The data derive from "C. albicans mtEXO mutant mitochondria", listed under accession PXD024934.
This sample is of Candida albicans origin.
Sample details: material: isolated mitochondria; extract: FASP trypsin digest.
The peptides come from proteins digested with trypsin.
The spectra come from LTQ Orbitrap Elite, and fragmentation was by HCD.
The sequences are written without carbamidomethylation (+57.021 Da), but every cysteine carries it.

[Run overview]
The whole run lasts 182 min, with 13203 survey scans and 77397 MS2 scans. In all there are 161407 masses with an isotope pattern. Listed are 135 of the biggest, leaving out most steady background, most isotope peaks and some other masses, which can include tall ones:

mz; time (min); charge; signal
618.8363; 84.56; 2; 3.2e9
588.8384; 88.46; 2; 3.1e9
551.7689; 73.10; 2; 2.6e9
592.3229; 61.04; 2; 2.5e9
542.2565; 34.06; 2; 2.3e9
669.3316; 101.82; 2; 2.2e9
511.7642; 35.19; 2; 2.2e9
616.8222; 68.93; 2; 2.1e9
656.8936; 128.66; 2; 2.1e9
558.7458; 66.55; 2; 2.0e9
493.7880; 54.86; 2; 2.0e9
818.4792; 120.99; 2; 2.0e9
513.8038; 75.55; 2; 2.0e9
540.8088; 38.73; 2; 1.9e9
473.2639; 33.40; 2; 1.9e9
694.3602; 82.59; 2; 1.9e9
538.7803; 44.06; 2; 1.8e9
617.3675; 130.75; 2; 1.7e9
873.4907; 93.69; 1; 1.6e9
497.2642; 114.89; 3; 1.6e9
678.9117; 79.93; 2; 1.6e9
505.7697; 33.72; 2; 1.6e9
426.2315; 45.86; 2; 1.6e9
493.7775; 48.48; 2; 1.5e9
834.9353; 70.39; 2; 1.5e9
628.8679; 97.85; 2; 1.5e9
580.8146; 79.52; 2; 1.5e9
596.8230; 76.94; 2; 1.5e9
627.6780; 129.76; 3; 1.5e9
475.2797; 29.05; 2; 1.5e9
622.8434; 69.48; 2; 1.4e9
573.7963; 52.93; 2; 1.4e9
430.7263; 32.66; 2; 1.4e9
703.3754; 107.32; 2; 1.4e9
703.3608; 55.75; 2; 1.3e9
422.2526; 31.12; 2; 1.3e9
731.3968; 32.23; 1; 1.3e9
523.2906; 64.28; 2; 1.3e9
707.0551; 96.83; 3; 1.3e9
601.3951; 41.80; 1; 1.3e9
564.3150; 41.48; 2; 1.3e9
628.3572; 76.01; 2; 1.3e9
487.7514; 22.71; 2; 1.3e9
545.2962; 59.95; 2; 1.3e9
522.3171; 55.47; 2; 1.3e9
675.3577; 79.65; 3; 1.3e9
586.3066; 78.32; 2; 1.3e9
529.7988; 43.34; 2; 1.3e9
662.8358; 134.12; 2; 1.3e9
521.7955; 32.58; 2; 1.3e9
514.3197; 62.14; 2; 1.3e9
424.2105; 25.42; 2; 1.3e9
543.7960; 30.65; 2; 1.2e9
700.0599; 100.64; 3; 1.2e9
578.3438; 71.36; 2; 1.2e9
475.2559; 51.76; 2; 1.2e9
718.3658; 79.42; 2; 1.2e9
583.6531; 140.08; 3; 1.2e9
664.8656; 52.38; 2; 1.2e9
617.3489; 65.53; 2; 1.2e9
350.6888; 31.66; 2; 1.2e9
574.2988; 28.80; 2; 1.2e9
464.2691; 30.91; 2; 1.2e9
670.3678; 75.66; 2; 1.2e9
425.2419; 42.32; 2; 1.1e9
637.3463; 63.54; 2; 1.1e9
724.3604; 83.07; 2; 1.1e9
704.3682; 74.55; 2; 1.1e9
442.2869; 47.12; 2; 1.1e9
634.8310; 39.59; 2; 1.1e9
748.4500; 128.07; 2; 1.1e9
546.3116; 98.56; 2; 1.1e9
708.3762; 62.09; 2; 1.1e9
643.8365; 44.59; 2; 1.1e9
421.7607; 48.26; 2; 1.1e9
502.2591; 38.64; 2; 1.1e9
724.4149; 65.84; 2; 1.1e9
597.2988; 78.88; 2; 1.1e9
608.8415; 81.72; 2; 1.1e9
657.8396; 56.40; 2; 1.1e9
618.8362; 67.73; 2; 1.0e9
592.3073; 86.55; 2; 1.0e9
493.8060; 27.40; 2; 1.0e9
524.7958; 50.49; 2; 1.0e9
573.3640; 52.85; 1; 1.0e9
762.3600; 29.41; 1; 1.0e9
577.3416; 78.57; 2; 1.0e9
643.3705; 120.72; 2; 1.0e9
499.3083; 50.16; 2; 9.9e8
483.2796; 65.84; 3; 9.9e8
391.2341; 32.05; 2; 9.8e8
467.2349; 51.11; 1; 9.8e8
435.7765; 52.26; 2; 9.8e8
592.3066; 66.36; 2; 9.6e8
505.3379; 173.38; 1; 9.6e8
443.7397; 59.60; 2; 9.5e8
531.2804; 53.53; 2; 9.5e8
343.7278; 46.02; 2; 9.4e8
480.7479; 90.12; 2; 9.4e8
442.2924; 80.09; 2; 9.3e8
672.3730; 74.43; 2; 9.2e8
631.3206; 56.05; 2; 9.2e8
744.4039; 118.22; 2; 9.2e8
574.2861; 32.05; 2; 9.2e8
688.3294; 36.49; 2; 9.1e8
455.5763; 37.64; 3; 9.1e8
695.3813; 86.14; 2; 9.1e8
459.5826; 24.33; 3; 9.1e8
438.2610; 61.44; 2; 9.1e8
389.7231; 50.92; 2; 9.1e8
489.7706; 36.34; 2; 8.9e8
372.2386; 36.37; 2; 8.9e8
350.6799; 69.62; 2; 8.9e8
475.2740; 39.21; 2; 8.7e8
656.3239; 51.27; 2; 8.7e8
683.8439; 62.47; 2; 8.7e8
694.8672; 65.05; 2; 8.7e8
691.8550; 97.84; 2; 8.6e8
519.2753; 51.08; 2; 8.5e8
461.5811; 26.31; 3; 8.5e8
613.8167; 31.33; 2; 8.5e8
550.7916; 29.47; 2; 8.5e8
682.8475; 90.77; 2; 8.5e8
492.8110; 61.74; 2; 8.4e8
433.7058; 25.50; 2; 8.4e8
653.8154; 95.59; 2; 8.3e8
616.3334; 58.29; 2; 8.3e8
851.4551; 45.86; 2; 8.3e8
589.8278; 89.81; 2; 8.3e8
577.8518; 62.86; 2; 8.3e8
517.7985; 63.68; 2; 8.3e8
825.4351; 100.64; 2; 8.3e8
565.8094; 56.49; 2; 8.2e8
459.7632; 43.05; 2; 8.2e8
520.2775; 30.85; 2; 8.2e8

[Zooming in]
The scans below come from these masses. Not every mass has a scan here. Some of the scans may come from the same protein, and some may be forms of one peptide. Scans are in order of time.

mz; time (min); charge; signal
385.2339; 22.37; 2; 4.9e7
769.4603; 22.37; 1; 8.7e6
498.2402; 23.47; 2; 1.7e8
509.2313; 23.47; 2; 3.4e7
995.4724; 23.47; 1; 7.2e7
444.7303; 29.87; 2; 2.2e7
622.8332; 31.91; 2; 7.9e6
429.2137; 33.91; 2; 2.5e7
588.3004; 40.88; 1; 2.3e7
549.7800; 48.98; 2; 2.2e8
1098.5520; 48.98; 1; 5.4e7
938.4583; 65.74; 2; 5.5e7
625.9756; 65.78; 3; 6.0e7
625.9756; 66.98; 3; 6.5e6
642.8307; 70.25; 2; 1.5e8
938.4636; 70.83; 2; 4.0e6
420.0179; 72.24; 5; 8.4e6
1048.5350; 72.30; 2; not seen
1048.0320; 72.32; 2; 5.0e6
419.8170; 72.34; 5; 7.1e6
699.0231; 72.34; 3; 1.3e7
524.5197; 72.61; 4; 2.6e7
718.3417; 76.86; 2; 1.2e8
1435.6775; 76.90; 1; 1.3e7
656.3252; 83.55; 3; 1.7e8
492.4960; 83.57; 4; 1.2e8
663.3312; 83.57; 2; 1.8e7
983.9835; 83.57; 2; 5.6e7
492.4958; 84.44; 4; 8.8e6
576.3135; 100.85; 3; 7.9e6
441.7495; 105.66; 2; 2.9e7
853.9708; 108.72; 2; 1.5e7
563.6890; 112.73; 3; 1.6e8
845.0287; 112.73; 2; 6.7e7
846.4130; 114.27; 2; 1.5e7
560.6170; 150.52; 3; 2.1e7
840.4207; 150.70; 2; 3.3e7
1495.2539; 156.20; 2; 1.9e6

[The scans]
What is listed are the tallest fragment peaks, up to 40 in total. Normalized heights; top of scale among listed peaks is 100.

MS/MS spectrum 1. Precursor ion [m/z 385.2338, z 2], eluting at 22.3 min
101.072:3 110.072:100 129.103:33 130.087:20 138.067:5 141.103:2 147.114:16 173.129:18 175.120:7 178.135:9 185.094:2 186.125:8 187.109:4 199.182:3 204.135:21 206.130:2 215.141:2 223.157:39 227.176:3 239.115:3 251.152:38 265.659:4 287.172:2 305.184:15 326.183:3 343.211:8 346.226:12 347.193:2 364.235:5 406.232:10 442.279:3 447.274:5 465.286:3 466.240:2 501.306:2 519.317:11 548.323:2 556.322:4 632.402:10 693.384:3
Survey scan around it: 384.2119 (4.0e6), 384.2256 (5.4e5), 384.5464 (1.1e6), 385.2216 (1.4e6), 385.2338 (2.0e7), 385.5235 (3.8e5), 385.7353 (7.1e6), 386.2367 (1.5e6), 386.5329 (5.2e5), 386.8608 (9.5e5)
Candidate sequences:
  HLLTTGK, 0.99
Fragment ions:
- imm H, 110.072
- y1-H2O, 129.103
- y1-NH3, 130.087
- y1, 147.114
- y2-H2O, 186.125
- y2-NH3, 187.109
- LL-CO internal, 199.182
- y2, 204.135
- LT internal, 215.141
- a2, 223.157
- LL internal, 227.176
- b2, 251.152
- y3-H2O, 287.172
- y3, 305.184
- b3-H2O, 346.226
- b3, 364.235
- y4, 406.232
- b4-H2O, 447.274
- b4, 465.286
- y5-H2O, 501.306
- y5, 519.317
- b5-H2O, 548.323
- y6, 632.402
Probable second peptide in the scan: SLQQHNVPAR, charge 3, m/z 383.88; its peaks: y1 175.120, y3 343.211, y4 442.279, y5 556.322, y6 693.384

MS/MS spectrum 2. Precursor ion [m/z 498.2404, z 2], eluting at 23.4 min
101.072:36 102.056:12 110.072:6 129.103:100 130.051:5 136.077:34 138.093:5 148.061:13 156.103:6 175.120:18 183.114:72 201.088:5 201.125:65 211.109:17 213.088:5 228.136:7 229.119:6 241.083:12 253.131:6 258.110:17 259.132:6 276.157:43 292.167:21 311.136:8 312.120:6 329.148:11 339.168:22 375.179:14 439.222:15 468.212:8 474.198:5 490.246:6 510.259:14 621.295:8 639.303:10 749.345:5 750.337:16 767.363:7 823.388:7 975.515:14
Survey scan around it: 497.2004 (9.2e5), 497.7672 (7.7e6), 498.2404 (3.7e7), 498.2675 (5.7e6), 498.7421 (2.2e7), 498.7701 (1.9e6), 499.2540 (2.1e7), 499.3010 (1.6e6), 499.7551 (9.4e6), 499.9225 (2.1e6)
Candidate sequences:
  EVQEAYKE, 0.99
Fragment ions:
- imm Q, 101.072
- a1, 102.056
- y1-H2O, 130.051
- imm Y, 136.077
- y1, 148.061
- EA internal, 201.088
- a2, 201.125
- b2-H2O, 211.109
- VQ internal, 228.136
- b2, 229.119
- QE internal, 258.110
- y2-NH3, 259.132
- y2, 276.157
- YK internal, 292.167
- QEA-H2O internal, 311.136
- QEA internal, 329.148
- b3-H2O, 339.168
- y6-H2O^2, 375.179
- y3, 439.222
- b4-H2O, 468.212
- y4, 510.259
- y5-H2O, 621.295
- y5, 639.303
- y6-H2O, 749.345
- y6-NH3, 750.337
- y6, 767.363

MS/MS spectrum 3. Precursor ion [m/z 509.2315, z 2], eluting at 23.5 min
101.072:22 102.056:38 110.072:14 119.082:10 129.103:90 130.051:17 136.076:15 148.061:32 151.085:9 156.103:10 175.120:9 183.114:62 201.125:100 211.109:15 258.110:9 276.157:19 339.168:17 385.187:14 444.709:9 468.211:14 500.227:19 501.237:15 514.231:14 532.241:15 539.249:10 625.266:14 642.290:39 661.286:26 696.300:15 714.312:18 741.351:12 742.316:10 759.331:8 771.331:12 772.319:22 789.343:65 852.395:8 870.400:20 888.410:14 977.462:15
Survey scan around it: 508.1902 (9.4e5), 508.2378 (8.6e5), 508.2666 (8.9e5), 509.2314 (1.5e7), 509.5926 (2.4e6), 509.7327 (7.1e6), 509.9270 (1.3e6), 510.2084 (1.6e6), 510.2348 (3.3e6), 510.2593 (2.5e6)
Candidate sequences: no peptide assigned

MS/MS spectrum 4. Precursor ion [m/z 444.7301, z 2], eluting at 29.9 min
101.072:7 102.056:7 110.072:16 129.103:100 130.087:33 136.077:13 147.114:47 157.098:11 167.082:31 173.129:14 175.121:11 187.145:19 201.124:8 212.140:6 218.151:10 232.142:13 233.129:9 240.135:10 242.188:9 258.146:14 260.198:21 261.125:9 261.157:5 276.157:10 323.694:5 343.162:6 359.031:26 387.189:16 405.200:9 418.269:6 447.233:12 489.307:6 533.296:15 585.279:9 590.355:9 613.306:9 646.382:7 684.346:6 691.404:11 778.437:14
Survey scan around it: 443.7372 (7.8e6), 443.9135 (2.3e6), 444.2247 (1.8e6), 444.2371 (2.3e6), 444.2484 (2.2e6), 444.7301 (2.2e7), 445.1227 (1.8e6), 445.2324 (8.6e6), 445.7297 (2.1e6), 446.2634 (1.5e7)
Candidate sequences:
  [-17.0265]-QMLKEEK, 0.99
Fragment ions:
- imm Q, 101.072
- imm E, 102.056
- y1-H2O, 129.103
- y1-NH3, 130.087
- y1, 147.114
- y2-H2O, 258.146
- y2, 276.157
- y5^2, 323.694
- y3-H2O, 387.189
- y3, 405.200
- y4, 533.296
- b5, 613.306
- y5, 646.382

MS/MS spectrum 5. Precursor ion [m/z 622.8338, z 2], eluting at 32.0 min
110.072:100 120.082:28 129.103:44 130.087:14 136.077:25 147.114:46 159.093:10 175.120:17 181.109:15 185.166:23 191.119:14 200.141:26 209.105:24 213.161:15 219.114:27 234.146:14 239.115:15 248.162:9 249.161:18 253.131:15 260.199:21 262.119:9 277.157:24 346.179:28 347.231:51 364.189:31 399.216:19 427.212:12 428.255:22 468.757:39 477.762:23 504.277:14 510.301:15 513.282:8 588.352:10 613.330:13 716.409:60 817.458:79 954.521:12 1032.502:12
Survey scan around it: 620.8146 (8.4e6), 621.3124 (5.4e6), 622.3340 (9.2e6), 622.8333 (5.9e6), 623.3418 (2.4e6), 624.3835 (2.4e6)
Candidate sequences:
  FAAHTGATAIAGR with an M+1 precursor, 0.90
Fragment ions:
- imm H, 110.072
- imm F, 120.082
- y1, 175.120
- AH-CO internal, 181.109
- a2, 191.119
- AH internal, 209.105
- b2, 219.114
- HT internal, 239.115
- a4, 399.216
- b4, 427.212
- y10-H2O^2, 468.757
- y10^2, 477.762
- y11-H2O^2, 504.277
- y11^2, 513.282
- y6, 588.352
- precursor-H2O^2, 613.330
- y8, 716.409
- y9, 817.458
- y10, 954.521

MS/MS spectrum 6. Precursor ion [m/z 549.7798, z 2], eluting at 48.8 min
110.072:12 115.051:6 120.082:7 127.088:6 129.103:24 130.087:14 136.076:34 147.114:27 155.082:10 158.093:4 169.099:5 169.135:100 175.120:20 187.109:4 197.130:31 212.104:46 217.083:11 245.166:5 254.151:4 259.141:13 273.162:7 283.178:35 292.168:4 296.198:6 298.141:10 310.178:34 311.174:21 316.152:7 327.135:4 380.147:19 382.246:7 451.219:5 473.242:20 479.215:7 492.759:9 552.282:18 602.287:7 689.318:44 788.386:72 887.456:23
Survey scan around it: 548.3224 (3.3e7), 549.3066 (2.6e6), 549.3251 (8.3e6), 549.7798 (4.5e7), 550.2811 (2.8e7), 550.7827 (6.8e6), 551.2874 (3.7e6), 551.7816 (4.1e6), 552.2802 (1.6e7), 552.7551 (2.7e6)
Candidate sequences:
  GGPVVSEYYK, 0.99
Fragment ions:
- b2, 115.051
- GP-CO internal, 127.088
- y1-H2O, 129.103
- y1-NH3, 130.087
- imm Y, 136.076
- y1, 147.114
- GP internal, 155.082
- VS-H2O internal, 169.099
- PV-CO internal, 169.135
- VS internal, 187.109
- PV internal, 197.130
- b3, 212.104
- SE internal, 217.083
- GPV internal, 254.151
- a4, 283.178
- y2-H2O, 292.168
- PVV internal, 296.198
- VSE-H2O internal, 298.141
- y2, 310.178
- b4, 311.174
- VSE internal, 316.152
- YY internal, 327.135
- SEY internal, 380.147
- y3, 473.242
- VSEY internal, 479.215
- y8^2, 492.759
- y4, 602.287
- y5, 689.318
- y6, 788.386
- y7, 887.456

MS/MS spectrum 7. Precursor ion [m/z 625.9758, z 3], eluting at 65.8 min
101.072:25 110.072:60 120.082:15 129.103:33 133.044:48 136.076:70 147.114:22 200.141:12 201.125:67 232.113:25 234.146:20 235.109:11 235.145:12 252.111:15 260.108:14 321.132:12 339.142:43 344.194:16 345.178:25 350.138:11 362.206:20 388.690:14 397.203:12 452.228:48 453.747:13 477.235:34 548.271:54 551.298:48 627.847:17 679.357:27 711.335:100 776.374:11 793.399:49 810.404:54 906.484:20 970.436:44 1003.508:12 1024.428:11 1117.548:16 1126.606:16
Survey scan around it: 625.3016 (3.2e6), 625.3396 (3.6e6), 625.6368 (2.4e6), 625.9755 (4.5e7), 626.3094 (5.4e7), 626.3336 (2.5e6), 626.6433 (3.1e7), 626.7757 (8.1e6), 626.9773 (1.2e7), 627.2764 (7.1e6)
Candidate sequences:
  SNHLVQNLCVYADQSK, 0.99
Fragment ions:
- imm Q, 101.072
- imm H, 110.072
- y1-H2O, 129.103
- imm C(cam), 133.044
- imm Y, 136.076
- y1, 147.114
- CV-CO internal, 232.113
- y2, 234.146
- YA internal, 235.109
- NH internal, 252.111
- CV internal, 260.108
- b3-H2O, 321.132
- b3, 339.142
- y3-H2O, 344.194
- y3-NH3, 345.178
- YAD internal, 350.138
- y3, 362.206
- b7-NH3^2, 388.690
- b7^2, 397.203
- b4, 452.228
- b8^2, 453.747
- y4, 477.235
- y5, 548.271
- b5, 551.298
- b6, 679.357
- y6, 711.335
- b7-NH3, 776.374
- b7, 793.399
- y7, 810.404
- b8, 906.484
- y8, 970.436

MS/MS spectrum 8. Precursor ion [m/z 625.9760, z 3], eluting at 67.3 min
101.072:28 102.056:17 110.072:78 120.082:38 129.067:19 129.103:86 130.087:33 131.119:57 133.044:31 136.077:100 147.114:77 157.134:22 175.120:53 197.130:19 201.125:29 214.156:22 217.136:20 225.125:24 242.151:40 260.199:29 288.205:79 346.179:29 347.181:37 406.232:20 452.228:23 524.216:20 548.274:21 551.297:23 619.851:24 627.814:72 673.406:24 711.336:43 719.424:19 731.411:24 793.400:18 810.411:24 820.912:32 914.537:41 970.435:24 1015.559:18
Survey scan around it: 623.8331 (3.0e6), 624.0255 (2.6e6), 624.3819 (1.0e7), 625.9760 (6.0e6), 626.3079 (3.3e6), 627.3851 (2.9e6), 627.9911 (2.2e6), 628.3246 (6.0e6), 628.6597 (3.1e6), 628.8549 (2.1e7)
Same precursor as scan 7, but 2 min later. The peaks in common include scan 7's b4, b5, b7, y1, y5, y6, y7 and y8.
Candidate sequences:
  SNHLVQNLCVYADQSK, 0.99
Fragment ions:
- imm Q, 101.072
- imm H, 110.072
- y1-H2O, 129.103
- y1-NH3, 130.087
- imm C(cam), 133.044
- imm Y, 136.077
- y1, 147.114
- b4, 452.228
- y5, 548.274
- b5, 551.297
- y6, 711.336
- b7, 793.400
- y7, 810.411
- y8, 970.435

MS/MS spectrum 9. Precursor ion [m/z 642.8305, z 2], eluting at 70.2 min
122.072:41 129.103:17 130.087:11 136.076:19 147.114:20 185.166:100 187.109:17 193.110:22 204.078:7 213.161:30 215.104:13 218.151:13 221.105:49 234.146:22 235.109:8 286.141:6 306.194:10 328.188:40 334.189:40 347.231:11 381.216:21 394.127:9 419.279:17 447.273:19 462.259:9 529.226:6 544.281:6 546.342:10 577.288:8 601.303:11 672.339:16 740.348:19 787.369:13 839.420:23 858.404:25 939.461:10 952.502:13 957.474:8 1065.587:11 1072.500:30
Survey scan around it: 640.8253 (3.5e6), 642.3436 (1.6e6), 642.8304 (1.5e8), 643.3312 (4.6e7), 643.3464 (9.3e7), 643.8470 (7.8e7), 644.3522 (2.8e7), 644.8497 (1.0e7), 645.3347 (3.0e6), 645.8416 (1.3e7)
Candidate sequences:
  LVDVADAGYYAK, 0.99
Fragment ions:
- y1-H2O, 129.103
- y1-NH3, 130.087
- imm Y, 136.076
- y1, 147.114
- a2, 185.166
- VD-CO internal, 187.109
- b2, 213.161
- VD internal, 215.104
- y2, 218.151
- YA internal, 235.109
- DVA internal, 286.141
- b3, 328.188
- y3, 381.216
- y4, 544.281
- y11-H2O^2, 577.288
- y5, 601.303
- y6, 672.339
- y7, 787.369
- y8, 858.404
- y9-H2O, 939.461
- y9, 957.474
- y10, 1072.500

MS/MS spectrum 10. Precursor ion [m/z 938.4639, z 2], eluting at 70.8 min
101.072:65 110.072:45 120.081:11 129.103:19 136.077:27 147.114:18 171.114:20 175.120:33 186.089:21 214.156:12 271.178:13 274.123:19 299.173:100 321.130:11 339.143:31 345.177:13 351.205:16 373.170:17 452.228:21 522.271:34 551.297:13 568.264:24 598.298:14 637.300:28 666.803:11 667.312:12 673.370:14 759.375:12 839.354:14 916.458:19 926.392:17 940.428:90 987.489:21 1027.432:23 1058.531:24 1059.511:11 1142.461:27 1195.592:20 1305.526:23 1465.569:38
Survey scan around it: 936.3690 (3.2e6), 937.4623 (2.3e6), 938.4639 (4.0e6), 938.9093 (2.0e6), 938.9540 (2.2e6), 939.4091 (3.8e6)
Same neutral mass as scan 8, in a different charge state, but 4 min later. Recurring here: scan 8's b4, b5 and y1.
Candidate sequences:
  SNHLVQNLCVYADQSK, 0.90
Fragment ions:
- imm Q, 101.072
- imm H, 110.072
- y1-H2O, 129.103
- imm Y, 136.077
- y1, 147.114
- b3-H2O, 321.130
- b3, 339.143
- y3-NH3, 345.177
- b4, 452.228
- b5, 551.297

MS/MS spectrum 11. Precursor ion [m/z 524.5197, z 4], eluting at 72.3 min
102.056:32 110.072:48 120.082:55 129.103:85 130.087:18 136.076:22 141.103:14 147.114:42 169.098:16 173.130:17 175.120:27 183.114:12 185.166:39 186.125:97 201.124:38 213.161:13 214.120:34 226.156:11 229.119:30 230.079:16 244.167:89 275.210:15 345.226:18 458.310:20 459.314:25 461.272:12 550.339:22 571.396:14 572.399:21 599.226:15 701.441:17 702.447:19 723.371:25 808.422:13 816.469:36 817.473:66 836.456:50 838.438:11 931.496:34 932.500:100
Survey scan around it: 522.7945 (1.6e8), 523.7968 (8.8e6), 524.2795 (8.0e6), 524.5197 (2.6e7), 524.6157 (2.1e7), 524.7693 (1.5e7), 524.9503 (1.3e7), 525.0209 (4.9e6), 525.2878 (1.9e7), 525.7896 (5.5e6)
Candidate sequences:
  VIDNAETEEFAHLVHDKK, 0.60
Fragment ions:
- imm E, 102.056
- imm H, 110.072
- imm F, 120.082
- y1-H2O, 129.103
- y1-NH3, 130.087
- y1, 147.114
- a2, 185.166
- b2, 213.161
- y2, 275.210

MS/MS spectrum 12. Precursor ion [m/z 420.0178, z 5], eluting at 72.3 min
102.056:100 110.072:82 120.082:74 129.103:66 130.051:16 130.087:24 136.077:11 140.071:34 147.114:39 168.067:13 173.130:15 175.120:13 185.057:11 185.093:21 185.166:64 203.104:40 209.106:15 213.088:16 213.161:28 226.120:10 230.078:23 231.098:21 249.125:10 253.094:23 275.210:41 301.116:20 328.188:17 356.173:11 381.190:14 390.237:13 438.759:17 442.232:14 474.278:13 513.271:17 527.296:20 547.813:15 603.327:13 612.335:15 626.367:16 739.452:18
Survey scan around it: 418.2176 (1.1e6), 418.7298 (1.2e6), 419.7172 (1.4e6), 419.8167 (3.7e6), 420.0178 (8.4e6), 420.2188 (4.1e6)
Candidate sequences:
  VIDNAETEEFAHLVHDKK with an M+1 precursor, 0.99
Fragment ions:
- imm E, 102.056
- imm H, 110.072
- imm F, 120.082
- y1-H2O, 129.103
- y1-NH3, 130.087
- y1, 147.114
- a2, 185.166
- ET-CO internal, 203.104
- AH internal, 209.106
- ET-H2O internal, 213.088
- b2, 213.161
- DN internal, 230.078
- ET internal, 231.098
- HD internal, 253.094
- y2, 275.210
- DNA internal, 301.116
- b3, 328.188
- FAH internal, 356.173
- HDK internal, 381.190
- y3, 390.237
- y7^2, 438.759
- b4, 442.232
- y8^2, 474.278
- b5, 513.271
- y4, 527.296
- y9^2, 547.813
- y10-H2O^2, 603.327
- y10^2, 612.335
- y5, 626.367
- y6, 739.452

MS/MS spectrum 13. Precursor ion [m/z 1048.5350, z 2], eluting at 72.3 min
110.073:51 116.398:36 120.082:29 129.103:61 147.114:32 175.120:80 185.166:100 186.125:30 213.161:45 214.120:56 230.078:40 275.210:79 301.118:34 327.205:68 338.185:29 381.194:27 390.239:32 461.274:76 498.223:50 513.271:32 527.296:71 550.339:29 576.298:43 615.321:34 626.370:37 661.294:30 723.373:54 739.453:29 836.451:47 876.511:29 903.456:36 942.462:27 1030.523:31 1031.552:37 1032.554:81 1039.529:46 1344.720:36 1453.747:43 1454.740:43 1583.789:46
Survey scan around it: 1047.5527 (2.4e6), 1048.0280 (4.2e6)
Candidate sequences:
  VIDNAETEEFAHLVHDKK with an M+1 precursor, 0.99
Fragment ions:
- imm H, 110.073
- imm F, 120.082
- y1-H2O, 129.103
- y1, 147.114
- a2, 185.166
- b2, 213.161
- y2, 275.210
- DNA internal, 301.118
- HDK internal, 381.194
- y3, 390.239
- b5, 513.271
- y4, 527.296
- y5, 626.370
- y6, 739.453
- y7, 876.511
- precursor-NH3^2, 1039.529
- y12, 1453.747
- y12 13C, 1454.740

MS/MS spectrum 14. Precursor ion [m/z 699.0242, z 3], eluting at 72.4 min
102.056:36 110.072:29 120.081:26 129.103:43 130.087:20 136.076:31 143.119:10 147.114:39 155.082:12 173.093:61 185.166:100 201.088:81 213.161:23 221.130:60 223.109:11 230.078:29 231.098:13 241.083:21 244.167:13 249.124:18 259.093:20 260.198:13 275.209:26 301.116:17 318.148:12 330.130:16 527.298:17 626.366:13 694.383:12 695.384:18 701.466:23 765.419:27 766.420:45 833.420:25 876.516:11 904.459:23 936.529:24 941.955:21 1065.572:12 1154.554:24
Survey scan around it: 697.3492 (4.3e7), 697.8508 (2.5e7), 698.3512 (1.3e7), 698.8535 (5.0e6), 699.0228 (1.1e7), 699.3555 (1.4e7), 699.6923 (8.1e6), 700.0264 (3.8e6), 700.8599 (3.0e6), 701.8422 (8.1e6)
Candidate sequences:
  VIDNAETEEFAHLVHDKK, 0.90
Fragment ions:
- imm E, 102.056
- imm H, 110.072
- imm F, 120.081
- y1-H2O, 129.103
- y1-NH3, 130.087
- y1, 147.114
- a2, 185.166
- b2, 213.161
- y2, 275.209
- DNA internal, 301.116
- y4, 527.298
- y5, 626.366
- y7, 876.516
- y16^2, 941.955

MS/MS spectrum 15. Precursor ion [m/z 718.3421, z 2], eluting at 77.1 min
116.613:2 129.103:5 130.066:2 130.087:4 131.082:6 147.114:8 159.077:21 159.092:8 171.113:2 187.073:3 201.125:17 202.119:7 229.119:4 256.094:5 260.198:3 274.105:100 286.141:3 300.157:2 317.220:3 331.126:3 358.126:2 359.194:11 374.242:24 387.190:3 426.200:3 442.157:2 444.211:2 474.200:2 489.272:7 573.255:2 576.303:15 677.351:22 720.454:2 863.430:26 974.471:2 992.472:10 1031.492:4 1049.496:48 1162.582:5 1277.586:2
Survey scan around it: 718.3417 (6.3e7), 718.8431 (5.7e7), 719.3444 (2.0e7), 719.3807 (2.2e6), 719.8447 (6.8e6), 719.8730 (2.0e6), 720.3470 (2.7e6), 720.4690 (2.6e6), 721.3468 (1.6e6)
Candidate sequences:
  TGDIGEWTSDGGLK, 0.99
Fragment ions:
- y1-H2O, 129.103
- y1-NH3, 130.087
- a2, 131.082
- y1, 147.114
- b2, 159.077
- imm W, 159.092
- IG internal, 171.113
- GE internal, 187.073
- DI-CO internal, 201.125
- DI internal, 229.119
- b3-H2O, 256.094
- y2, 260.198
- b3, 274.105
- GDI internal, 286.141
- IGE internal, 300.157
- y3, 317.220
- a4, 359.194
- y4, 374.242
- b4, 387.190
- b5-H2O, 426.200
- b5, 444.211
- GEWT internal, 474.200
- y5, 489.272
- b6, 573.255
- y6, 576.303
- y7, 677.351
- y8, 863.430
- y9-H2O, 974.471
- y9, 992.472
- y10-H2O, 1031.492
- y10, 1049.496
- y11, 1162.582

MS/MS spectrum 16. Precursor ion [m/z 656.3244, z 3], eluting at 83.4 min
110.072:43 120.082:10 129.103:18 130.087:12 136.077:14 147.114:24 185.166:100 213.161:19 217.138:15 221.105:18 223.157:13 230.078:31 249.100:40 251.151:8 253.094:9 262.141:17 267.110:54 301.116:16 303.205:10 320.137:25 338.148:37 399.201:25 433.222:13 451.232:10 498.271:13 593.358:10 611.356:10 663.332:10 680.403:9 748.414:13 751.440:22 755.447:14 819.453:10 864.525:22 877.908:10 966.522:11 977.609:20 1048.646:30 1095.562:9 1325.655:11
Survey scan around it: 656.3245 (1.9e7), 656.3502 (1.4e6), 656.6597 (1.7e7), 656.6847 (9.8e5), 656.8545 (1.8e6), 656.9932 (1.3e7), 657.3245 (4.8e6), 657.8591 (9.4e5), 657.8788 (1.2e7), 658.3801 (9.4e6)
Relative to scan 14, the neutral mass is about 128.10 Da lighter. Shared peaks include scan 14's b2 and y1. Moved by the same mass, divided by the ion's charge: scan 14's y4 to 399.201 (y3 here), y5 to 498.271 (y4 here), y7 to 748.414 (y6 here), y16^2 to 877.908 (y15^2 here).
Candidate sequences:
  VIDNAETEEFAHLVHDK, 0.99
Fragment ions:
- imm H, 110.072
- imm F, 120.082
- y1-H2O, 129.103
- y1-NH3, 130.087
- y1, 147.114
- a2, 185.166
- b2, 213.161
- HL-CO internal, 223.157
- DN internal, 230.078
- HL internal, 251.151
- HD internal, 253.094
- y2, 262.141
- DNA internal, 301.116
- y3, 399.201
- y4, 498.271
- y5, 611.356
- y11^2, 663.332
- y6, 748.414
- y7, 819.453
- y15^2, 877.908
- y8, 966.522
- y9, 1095.562
- y11, 1325.655

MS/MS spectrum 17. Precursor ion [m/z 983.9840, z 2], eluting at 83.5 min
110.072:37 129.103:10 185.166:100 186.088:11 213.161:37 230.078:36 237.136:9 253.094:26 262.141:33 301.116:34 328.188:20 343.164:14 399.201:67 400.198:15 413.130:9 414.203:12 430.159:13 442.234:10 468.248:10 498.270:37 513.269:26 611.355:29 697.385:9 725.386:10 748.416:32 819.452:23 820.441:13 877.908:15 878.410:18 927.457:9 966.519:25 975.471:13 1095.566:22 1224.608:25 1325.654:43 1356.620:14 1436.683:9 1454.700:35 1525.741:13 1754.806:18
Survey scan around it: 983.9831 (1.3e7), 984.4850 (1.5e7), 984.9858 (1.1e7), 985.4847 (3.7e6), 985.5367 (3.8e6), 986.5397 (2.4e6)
Same neutral mass as scan 16, in a different charge state and at about the same time. Recurring here: scan 16's y4, y5, y6, y7, y8, y9, y11 and y15^2.
Candidate sequences:
  VIDNAETEEFAHLVHDK, 0.99
Fragment ions:
- imm H, 110.072
- y1-H2O, 129.103
- a2, 185.166
- NA internal, 186.088
- b2, 213.161
- DN internal, 230.078
- VH internal, 237.136
- HD internal, 253.094
- y2, 262.141
- DNA internal, 301.116
- b3, 328.188
- IDN internal, 343.164
- y3, 399.201
- IDNA internal, 414.203
- DNAE internal, 430.159
- b4, 442.234
- y4, 498.270
- b5, 513.269
- y5, 611.355
- y6, 748.416
- y7, 819.452
- y15^2, 877.908
- y15^2 13C, 878.410
- y8, 966.519
- precursor-NH3^2, 975.471
- y9, 1095.566
- y10, 1224.608
- y11, 1325.654
- b12, 1356.620
- y12-H2O, 1436.683
- y12, 1454.700
- y13, 1525.741
- y15, 1754.806

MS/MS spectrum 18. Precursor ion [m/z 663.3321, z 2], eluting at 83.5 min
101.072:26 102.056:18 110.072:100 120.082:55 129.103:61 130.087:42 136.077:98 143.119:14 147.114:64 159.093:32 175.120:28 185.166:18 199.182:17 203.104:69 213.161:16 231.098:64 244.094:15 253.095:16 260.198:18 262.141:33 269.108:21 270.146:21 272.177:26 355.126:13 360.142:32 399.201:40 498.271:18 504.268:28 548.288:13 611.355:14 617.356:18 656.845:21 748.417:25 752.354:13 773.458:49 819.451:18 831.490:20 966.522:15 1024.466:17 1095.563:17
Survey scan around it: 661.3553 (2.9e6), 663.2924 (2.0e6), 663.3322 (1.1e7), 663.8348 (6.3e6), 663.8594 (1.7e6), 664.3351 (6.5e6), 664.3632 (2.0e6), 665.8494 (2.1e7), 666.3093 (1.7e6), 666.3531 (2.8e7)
Compared with scan 16, this peptide measures about 641.30 Da lighter. The two peak together, so the shorter may have broken off the longer in the ion source. Recurring here: that scan's y2, y3, y4, y5, y6, y7, y8 and y9.
Candidate sequences:
  TEEFAHLVHDK, 0.99
Fragment ions:
- imm E, 102.056
- imm H, 110.072
- imm F, 120.082
- y1-H2O, 129.103
- y1-NH3, 130.087
- y1, 147.114
- LV-CO internal, 185.166
- a2, 203.104
- LV internal, 213.161
- b2, 231.098
- HD internal, 253.095
- y2, 262.141
- b3, 360.142
- y3, 399.201
- y4, 498.271
- y9^2, 548.288
- y5, 611.355
- y6, 748.417
- y7, 819.451
- y8, 966.522
- y9, 1095.563

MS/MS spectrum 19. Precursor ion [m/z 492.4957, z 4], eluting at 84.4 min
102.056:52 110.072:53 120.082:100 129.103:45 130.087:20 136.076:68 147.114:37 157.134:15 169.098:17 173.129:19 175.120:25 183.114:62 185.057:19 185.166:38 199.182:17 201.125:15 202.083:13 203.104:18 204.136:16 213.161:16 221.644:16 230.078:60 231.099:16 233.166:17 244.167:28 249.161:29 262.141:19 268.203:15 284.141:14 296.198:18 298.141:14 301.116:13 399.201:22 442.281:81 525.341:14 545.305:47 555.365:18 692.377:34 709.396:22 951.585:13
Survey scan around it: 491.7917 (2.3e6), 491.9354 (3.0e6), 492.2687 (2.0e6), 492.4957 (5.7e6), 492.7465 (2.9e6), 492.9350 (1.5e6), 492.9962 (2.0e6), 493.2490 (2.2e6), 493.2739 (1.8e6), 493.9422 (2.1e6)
The same neutral mass as scan 17, in a different charge state. Shared peaks include that scan's b2, y2 and y3.
Candidate sequences:
  VIDNAETEEFAHLVHDK, 0.90
Fragment ions:
- imm E, 102.056
- imm H, 110.072
- imm F, 120.082
- y1-H2O, 129.103
- y1-NH3, 130.087
- y1, 147.114
- a2, 185.166
- b2, 213.161
- y2, 262.141
- DNA internal, 301.116
- y3, 399.201

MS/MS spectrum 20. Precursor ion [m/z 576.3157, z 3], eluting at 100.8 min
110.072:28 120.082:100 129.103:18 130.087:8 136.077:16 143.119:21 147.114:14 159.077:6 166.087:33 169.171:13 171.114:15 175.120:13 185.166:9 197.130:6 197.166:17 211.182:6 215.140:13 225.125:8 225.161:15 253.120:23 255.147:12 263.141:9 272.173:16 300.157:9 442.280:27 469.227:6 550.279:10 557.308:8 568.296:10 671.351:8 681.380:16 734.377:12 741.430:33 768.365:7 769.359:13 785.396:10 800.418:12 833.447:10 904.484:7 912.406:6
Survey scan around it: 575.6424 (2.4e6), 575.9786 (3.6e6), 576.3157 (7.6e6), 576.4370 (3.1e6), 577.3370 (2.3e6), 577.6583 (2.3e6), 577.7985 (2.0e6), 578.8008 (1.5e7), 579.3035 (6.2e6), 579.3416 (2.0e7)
Candidate sequences:
  MIHSVLIFNNDGLPR with an M+1 precursor, 0.99
Fragment ions:
- imm H, 110.072
- imm F, 120.082
- GL-CO internal, 143.119
- GL internal, 171.114
- y1, 175.120
- y2-NH3, 255.147
- y2, 272.173
- y4, 442.280
- b4, 469.227
- b5-H2O, 550.279
- y5, 557.308
- b5, 568.296
- y6, 671.351
- b6, 681.380
- y7-NH3, 768.365
- y7, 785.396

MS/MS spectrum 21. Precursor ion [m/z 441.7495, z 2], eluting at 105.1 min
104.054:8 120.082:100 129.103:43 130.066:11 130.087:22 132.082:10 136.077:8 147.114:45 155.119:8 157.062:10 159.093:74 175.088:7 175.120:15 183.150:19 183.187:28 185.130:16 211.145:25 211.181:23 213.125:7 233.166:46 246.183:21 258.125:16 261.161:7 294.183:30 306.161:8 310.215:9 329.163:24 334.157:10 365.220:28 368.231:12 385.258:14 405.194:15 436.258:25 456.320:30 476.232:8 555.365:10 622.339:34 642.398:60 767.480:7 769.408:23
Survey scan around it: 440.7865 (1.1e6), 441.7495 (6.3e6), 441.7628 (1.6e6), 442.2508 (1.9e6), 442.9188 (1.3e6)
Candidate sequences:
  IFWAAFK, 0.99
Fragment ions:
- imm F, 120.082
- y1-H2O, 129.103
- y1-NH3, 130.087
- y1, 147.114
- imm W, 159.093
- a2, 233.166
- WA internal, 258.125
- b2, 261.161
- y2, 294.183
- FW-CO internal, 306.161
- WAA internal, 329.163
- FW internal, 334.157
- y3, 365.220
- FWA internal, 405.194
- y4, 436.258
- FWAA internal, 476.232
- y5, 622.339
- y6, 769.408

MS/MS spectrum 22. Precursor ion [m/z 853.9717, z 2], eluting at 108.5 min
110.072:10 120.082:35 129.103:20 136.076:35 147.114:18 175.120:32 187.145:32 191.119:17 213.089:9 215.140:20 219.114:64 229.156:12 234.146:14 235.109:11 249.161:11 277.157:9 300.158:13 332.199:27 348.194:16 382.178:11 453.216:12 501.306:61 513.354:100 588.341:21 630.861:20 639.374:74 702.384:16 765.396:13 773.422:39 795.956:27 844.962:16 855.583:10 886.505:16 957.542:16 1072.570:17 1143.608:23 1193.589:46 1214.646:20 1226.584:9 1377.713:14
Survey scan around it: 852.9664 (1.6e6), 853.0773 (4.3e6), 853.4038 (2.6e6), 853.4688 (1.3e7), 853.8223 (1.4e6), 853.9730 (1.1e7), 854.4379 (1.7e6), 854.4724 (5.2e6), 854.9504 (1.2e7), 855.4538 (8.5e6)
Candidate sequences: no peptide assigned

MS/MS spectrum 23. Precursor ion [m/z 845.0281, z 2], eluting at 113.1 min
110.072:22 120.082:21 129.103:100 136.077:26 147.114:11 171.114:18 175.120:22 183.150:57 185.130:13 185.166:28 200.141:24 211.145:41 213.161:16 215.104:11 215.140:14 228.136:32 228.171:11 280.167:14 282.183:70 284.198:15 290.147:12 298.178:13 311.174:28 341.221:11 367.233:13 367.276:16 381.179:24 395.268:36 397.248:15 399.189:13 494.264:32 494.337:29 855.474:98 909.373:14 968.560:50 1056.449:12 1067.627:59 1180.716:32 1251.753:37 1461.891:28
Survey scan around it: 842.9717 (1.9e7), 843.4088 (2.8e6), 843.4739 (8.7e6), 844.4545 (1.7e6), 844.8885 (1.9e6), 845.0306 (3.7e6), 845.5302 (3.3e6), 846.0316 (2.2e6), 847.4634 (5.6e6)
Candidate sequences:
  VKPIAIVLPIENNLR, 0.98
Fragment ions:
- y1, 175.120
- b2-NH3, 211.145
- b2, 228.171
- PIA internal, 282.183
- AIV internal, 284.198
- PIAI internal, 395.268
- PIAIV internal, 494.337
- y7, 855.474
- y8, 968.560
- y9, 1067.627
- y10, 1180.716
- y11, 1251.753
- y13, 1461.891

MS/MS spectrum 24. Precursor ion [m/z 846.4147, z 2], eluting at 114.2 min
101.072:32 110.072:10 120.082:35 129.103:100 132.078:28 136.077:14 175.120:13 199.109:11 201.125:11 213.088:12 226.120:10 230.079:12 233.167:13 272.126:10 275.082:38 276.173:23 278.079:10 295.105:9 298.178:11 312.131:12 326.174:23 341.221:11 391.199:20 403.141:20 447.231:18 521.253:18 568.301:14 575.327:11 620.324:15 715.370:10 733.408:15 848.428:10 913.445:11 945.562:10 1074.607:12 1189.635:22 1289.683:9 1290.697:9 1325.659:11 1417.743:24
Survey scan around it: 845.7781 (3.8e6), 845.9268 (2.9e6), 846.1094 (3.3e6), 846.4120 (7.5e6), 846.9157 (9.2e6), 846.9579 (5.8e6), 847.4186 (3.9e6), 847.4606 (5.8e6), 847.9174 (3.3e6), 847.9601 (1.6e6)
Candidate sequences:
  NCQPDLIEFKPTVM, 0.75
Fragment ions:
- imm Q, 101.072
- imm F, 120.082
- b2, 275.082
- PTV internal, 298.178
- PDL internal, 326.174
- b3, 403.141
- y4, 447.231
- PDLIE internal, 568.301
- y5, 575.327
- PDLIEF internal, 715.370
- y11, 1289.683
- y11 13C, 1290.697
- y12, 1417.743

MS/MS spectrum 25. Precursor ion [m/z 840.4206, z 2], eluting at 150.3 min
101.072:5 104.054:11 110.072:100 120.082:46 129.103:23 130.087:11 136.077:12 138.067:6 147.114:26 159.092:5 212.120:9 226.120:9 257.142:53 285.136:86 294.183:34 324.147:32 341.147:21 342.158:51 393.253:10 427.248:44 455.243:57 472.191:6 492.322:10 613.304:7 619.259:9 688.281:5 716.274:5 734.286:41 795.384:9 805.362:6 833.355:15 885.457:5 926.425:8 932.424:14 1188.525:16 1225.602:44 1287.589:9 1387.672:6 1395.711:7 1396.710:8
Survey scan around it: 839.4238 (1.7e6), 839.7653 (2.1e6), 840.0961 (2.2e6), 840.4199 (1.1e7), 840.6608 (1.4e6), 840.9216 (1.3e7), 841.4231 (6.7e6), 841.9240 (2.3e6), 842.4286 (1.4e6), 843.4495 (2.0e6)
Candidate sequences:
  HFGIPGADMFDVVFK, 0.99
Fragment ions:
- imm M, 104.054
- imm H, 110.072
- imm F, 120.082
- y1-H2O, 129.103
- y1-NH3, 130.087
- y1, 147.114
- PGA internal, 226.120
- a2, 257.142
- b2, 285.136
- y2, 294.183
- b3-H2O, 324.147
- PGAD internal, 341.147
- b3, 342.158
- y3, 393.253
- a4, 427.248
- b4, 455.243
- PGADM internal, 472.191
- y4, 492.322
- y11^2, 613.304
- PGADMF internal, 619.259
- b8, 795.384
- y7, 885.457
- b9, 926.425
- b11, 1188.525
- y11, 1225.602
- b12, 1287.589
- y13, 1395.711
- y13 13C, 1396.710

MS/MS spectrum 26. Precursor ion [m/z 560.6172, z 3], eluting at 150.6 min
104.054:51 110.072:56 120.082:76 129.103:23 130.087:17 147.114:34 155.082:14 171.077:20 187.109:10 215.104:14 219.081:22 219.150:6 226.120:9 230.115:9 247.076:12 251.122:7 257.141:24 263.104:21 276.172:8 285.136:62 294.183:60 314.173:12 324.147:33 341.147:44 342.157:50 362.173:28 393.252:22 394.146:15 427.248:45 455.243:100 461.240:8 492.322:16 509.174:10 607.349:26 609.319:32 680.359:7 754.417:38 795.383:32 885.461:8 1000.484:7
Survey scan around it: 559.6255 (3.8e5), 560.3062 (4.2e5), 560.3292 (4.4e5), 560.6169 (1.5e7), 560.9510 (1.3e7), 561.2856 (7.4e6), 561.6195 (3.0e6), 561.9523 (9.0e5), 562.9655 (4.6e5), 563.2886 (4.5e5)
The same neutral mass as scan 25, in a different charge state and at about the same time. Recurring here: that scan's b3, b4, b8, y1, y2, y3, y4 and y7.
Candidate sequences:
  HFGIPGADMFDVVFK, 0.99
Fragment ions:
- imm M, 104.054
- imm H, 110.072
- imm F, 120.082
- y1-H2O, 129.103
- y1-NH3, 130.087
- y1, 147.114
- PG internal, 155.082
- DV-CO internal, 187.109
- DV internal, 215.104
- DM-CO internal, 219.081
- PGA internal, 226.120
- DM internal, 247.076
- a2, 257.141
- FD internal, 263.104
- y2-H2O, 276.172
- b2, 285.136
- y2, 294.183
- DVV internal, 314.173
- b3-H2O, 324.147
- PGAD internal, 341.147
- b3, 342.157
- FDV internal, 362.173
- y3, 393.252
- DMF internal, 394.146
- a4, 427.248
- b4, 455.243
- FDVV internal, 461.240
- y4, 492.322
- DMFD internal, 509.174
- y5, 607.349
- b6, 609.319
- b7, 680.359
- y6, 754.417
- b8, 795.383
- y7, 885.461
- y8, 1000.484

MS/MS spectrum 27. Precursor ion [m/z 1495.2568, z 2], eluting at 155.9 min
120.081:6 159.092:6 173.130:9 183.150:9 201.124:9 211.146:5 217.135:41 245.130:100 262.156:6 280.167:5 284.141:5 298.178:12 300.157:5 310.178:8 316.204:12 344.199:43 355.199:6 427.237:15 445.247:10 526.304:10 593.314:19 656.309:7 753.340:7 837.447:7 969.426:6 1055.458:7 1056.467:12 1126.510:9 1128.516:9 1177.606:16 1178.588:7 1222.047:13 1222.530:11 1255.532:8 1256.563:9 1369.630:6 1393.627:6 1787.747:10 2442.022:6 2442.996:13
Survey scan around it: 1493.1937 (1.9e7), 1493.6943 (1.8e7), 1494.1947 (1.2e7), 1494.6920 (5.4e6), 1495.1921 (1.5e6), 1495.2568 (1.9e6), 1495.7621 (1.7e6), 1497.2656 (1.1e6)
Candidate sequences: none found

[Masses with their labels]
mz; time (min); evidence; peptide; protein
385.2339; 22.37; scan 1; HLLTTGK; FAA4
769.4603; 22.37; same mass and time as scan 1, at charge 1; HLLTTGK; FAA4
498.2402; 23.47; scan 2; EVQEAYKE; FAA4
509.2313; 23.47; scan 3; unassigned; -
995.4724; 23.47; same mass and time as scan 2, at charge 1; EVQEAYKE; FAA4
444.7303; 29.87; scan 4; [-17.0265]-QMLKEEK; FAA4
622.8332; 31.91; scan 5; FAAHTGATAIAGR with an M+1 precursor; RPS0
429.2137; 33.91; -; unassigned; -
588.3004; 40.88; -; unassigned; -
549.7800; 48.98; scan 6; GGPVVSEYYK; FAA4
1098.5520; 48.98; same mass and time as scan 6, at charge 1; GGPVVSEYYK; FAA4
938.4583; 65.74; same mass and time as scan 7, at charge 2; SNHLVQNLCVYADQSK; FAA4
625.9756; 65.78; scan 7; SNHLVQNLCVYADQSK; FAA4
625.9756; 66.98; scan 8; SNHLVQNLCVYADQSK; FAA4
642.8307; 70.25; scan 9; LVDVADAGYYAK; FAA4
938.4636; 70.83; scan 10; SNHLVQNLCVYADQSK; FAA4
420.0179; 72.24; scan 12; VIDNAETEEFAHLVHDKK with an M+1 precursor; FAA4
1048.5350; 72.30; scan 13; VIDNAETEEFAHLVHDKK with an M+1 precursor; FAA4
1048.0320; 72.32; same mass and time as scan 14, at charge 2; VIDNAETEEFAHLVHDKK; FAA4
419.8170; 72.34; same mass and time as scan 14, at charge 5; VIDNAETEEFAHLVHDKK; FAA4
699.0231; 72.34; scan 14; VIDNAETEEFAHLVHDKK; FAA4
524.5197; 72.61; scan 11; VIDNAETEEFAHLVHDKK (uncertain); FAA4, if the peptide is right
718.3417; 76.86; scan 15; TGDIGEWTSDGGLK; FAA4
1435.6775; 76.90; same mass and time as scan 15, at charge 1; TGDIGEWTSDGGLK; FAA4
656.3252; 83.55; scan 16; VIDNAETEEFAHLVHDK; FAA4
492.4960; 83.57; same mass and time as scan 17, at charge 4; VIDNAETEEFAHLVHDK; FAA4
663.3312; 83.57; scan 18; TEEFAHLVHDK; FAA4
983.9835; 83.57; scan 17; VIDNAETEEFAHLVHDK; FAA4
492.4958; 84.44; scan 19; VIDNAETEEFAHLVHDK; FAA4
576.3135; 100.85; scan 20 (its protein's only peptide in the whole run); MIHSVLIFNNDGLPR with an M+1 precursor; APS3 (rests on one peptide)
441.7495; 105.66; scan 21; IFWAAFK; FAA4
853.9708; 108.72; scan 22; unassigned; -
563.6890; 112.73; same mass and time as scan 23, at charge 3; VKPIAIVLPIENNLR; FAA4
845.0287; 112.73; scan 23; VKPIAIVLPIENNLR; FAA4
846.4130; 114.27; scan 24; NCQPDLIEFKPTVM (uncertain); FAA4, if the peptide is right
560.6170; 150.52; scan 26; HFGIPGADMFDVVFK; FAA4
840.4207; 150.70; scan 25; HFGIPGADMFDVVFK; FAA4
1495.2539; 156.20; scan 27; unassigned; -

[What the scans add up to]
- Scans 1, 2, 4, 6, 7, 8, 9, 10, 12, 13, 14, 15, 16, 17, 18, 19, 21, 23, 25 and 26: 13 peptides of Long-chain fatty acid-CoA ligase (FAA4, A0A1D8PU56). These scans cover residues 388-394, 401-415, 487-498, 508-517, 534-547, 575-630, 638-644 and 689-696 of its 696 residues. Scans 11 and 24 may belong here too.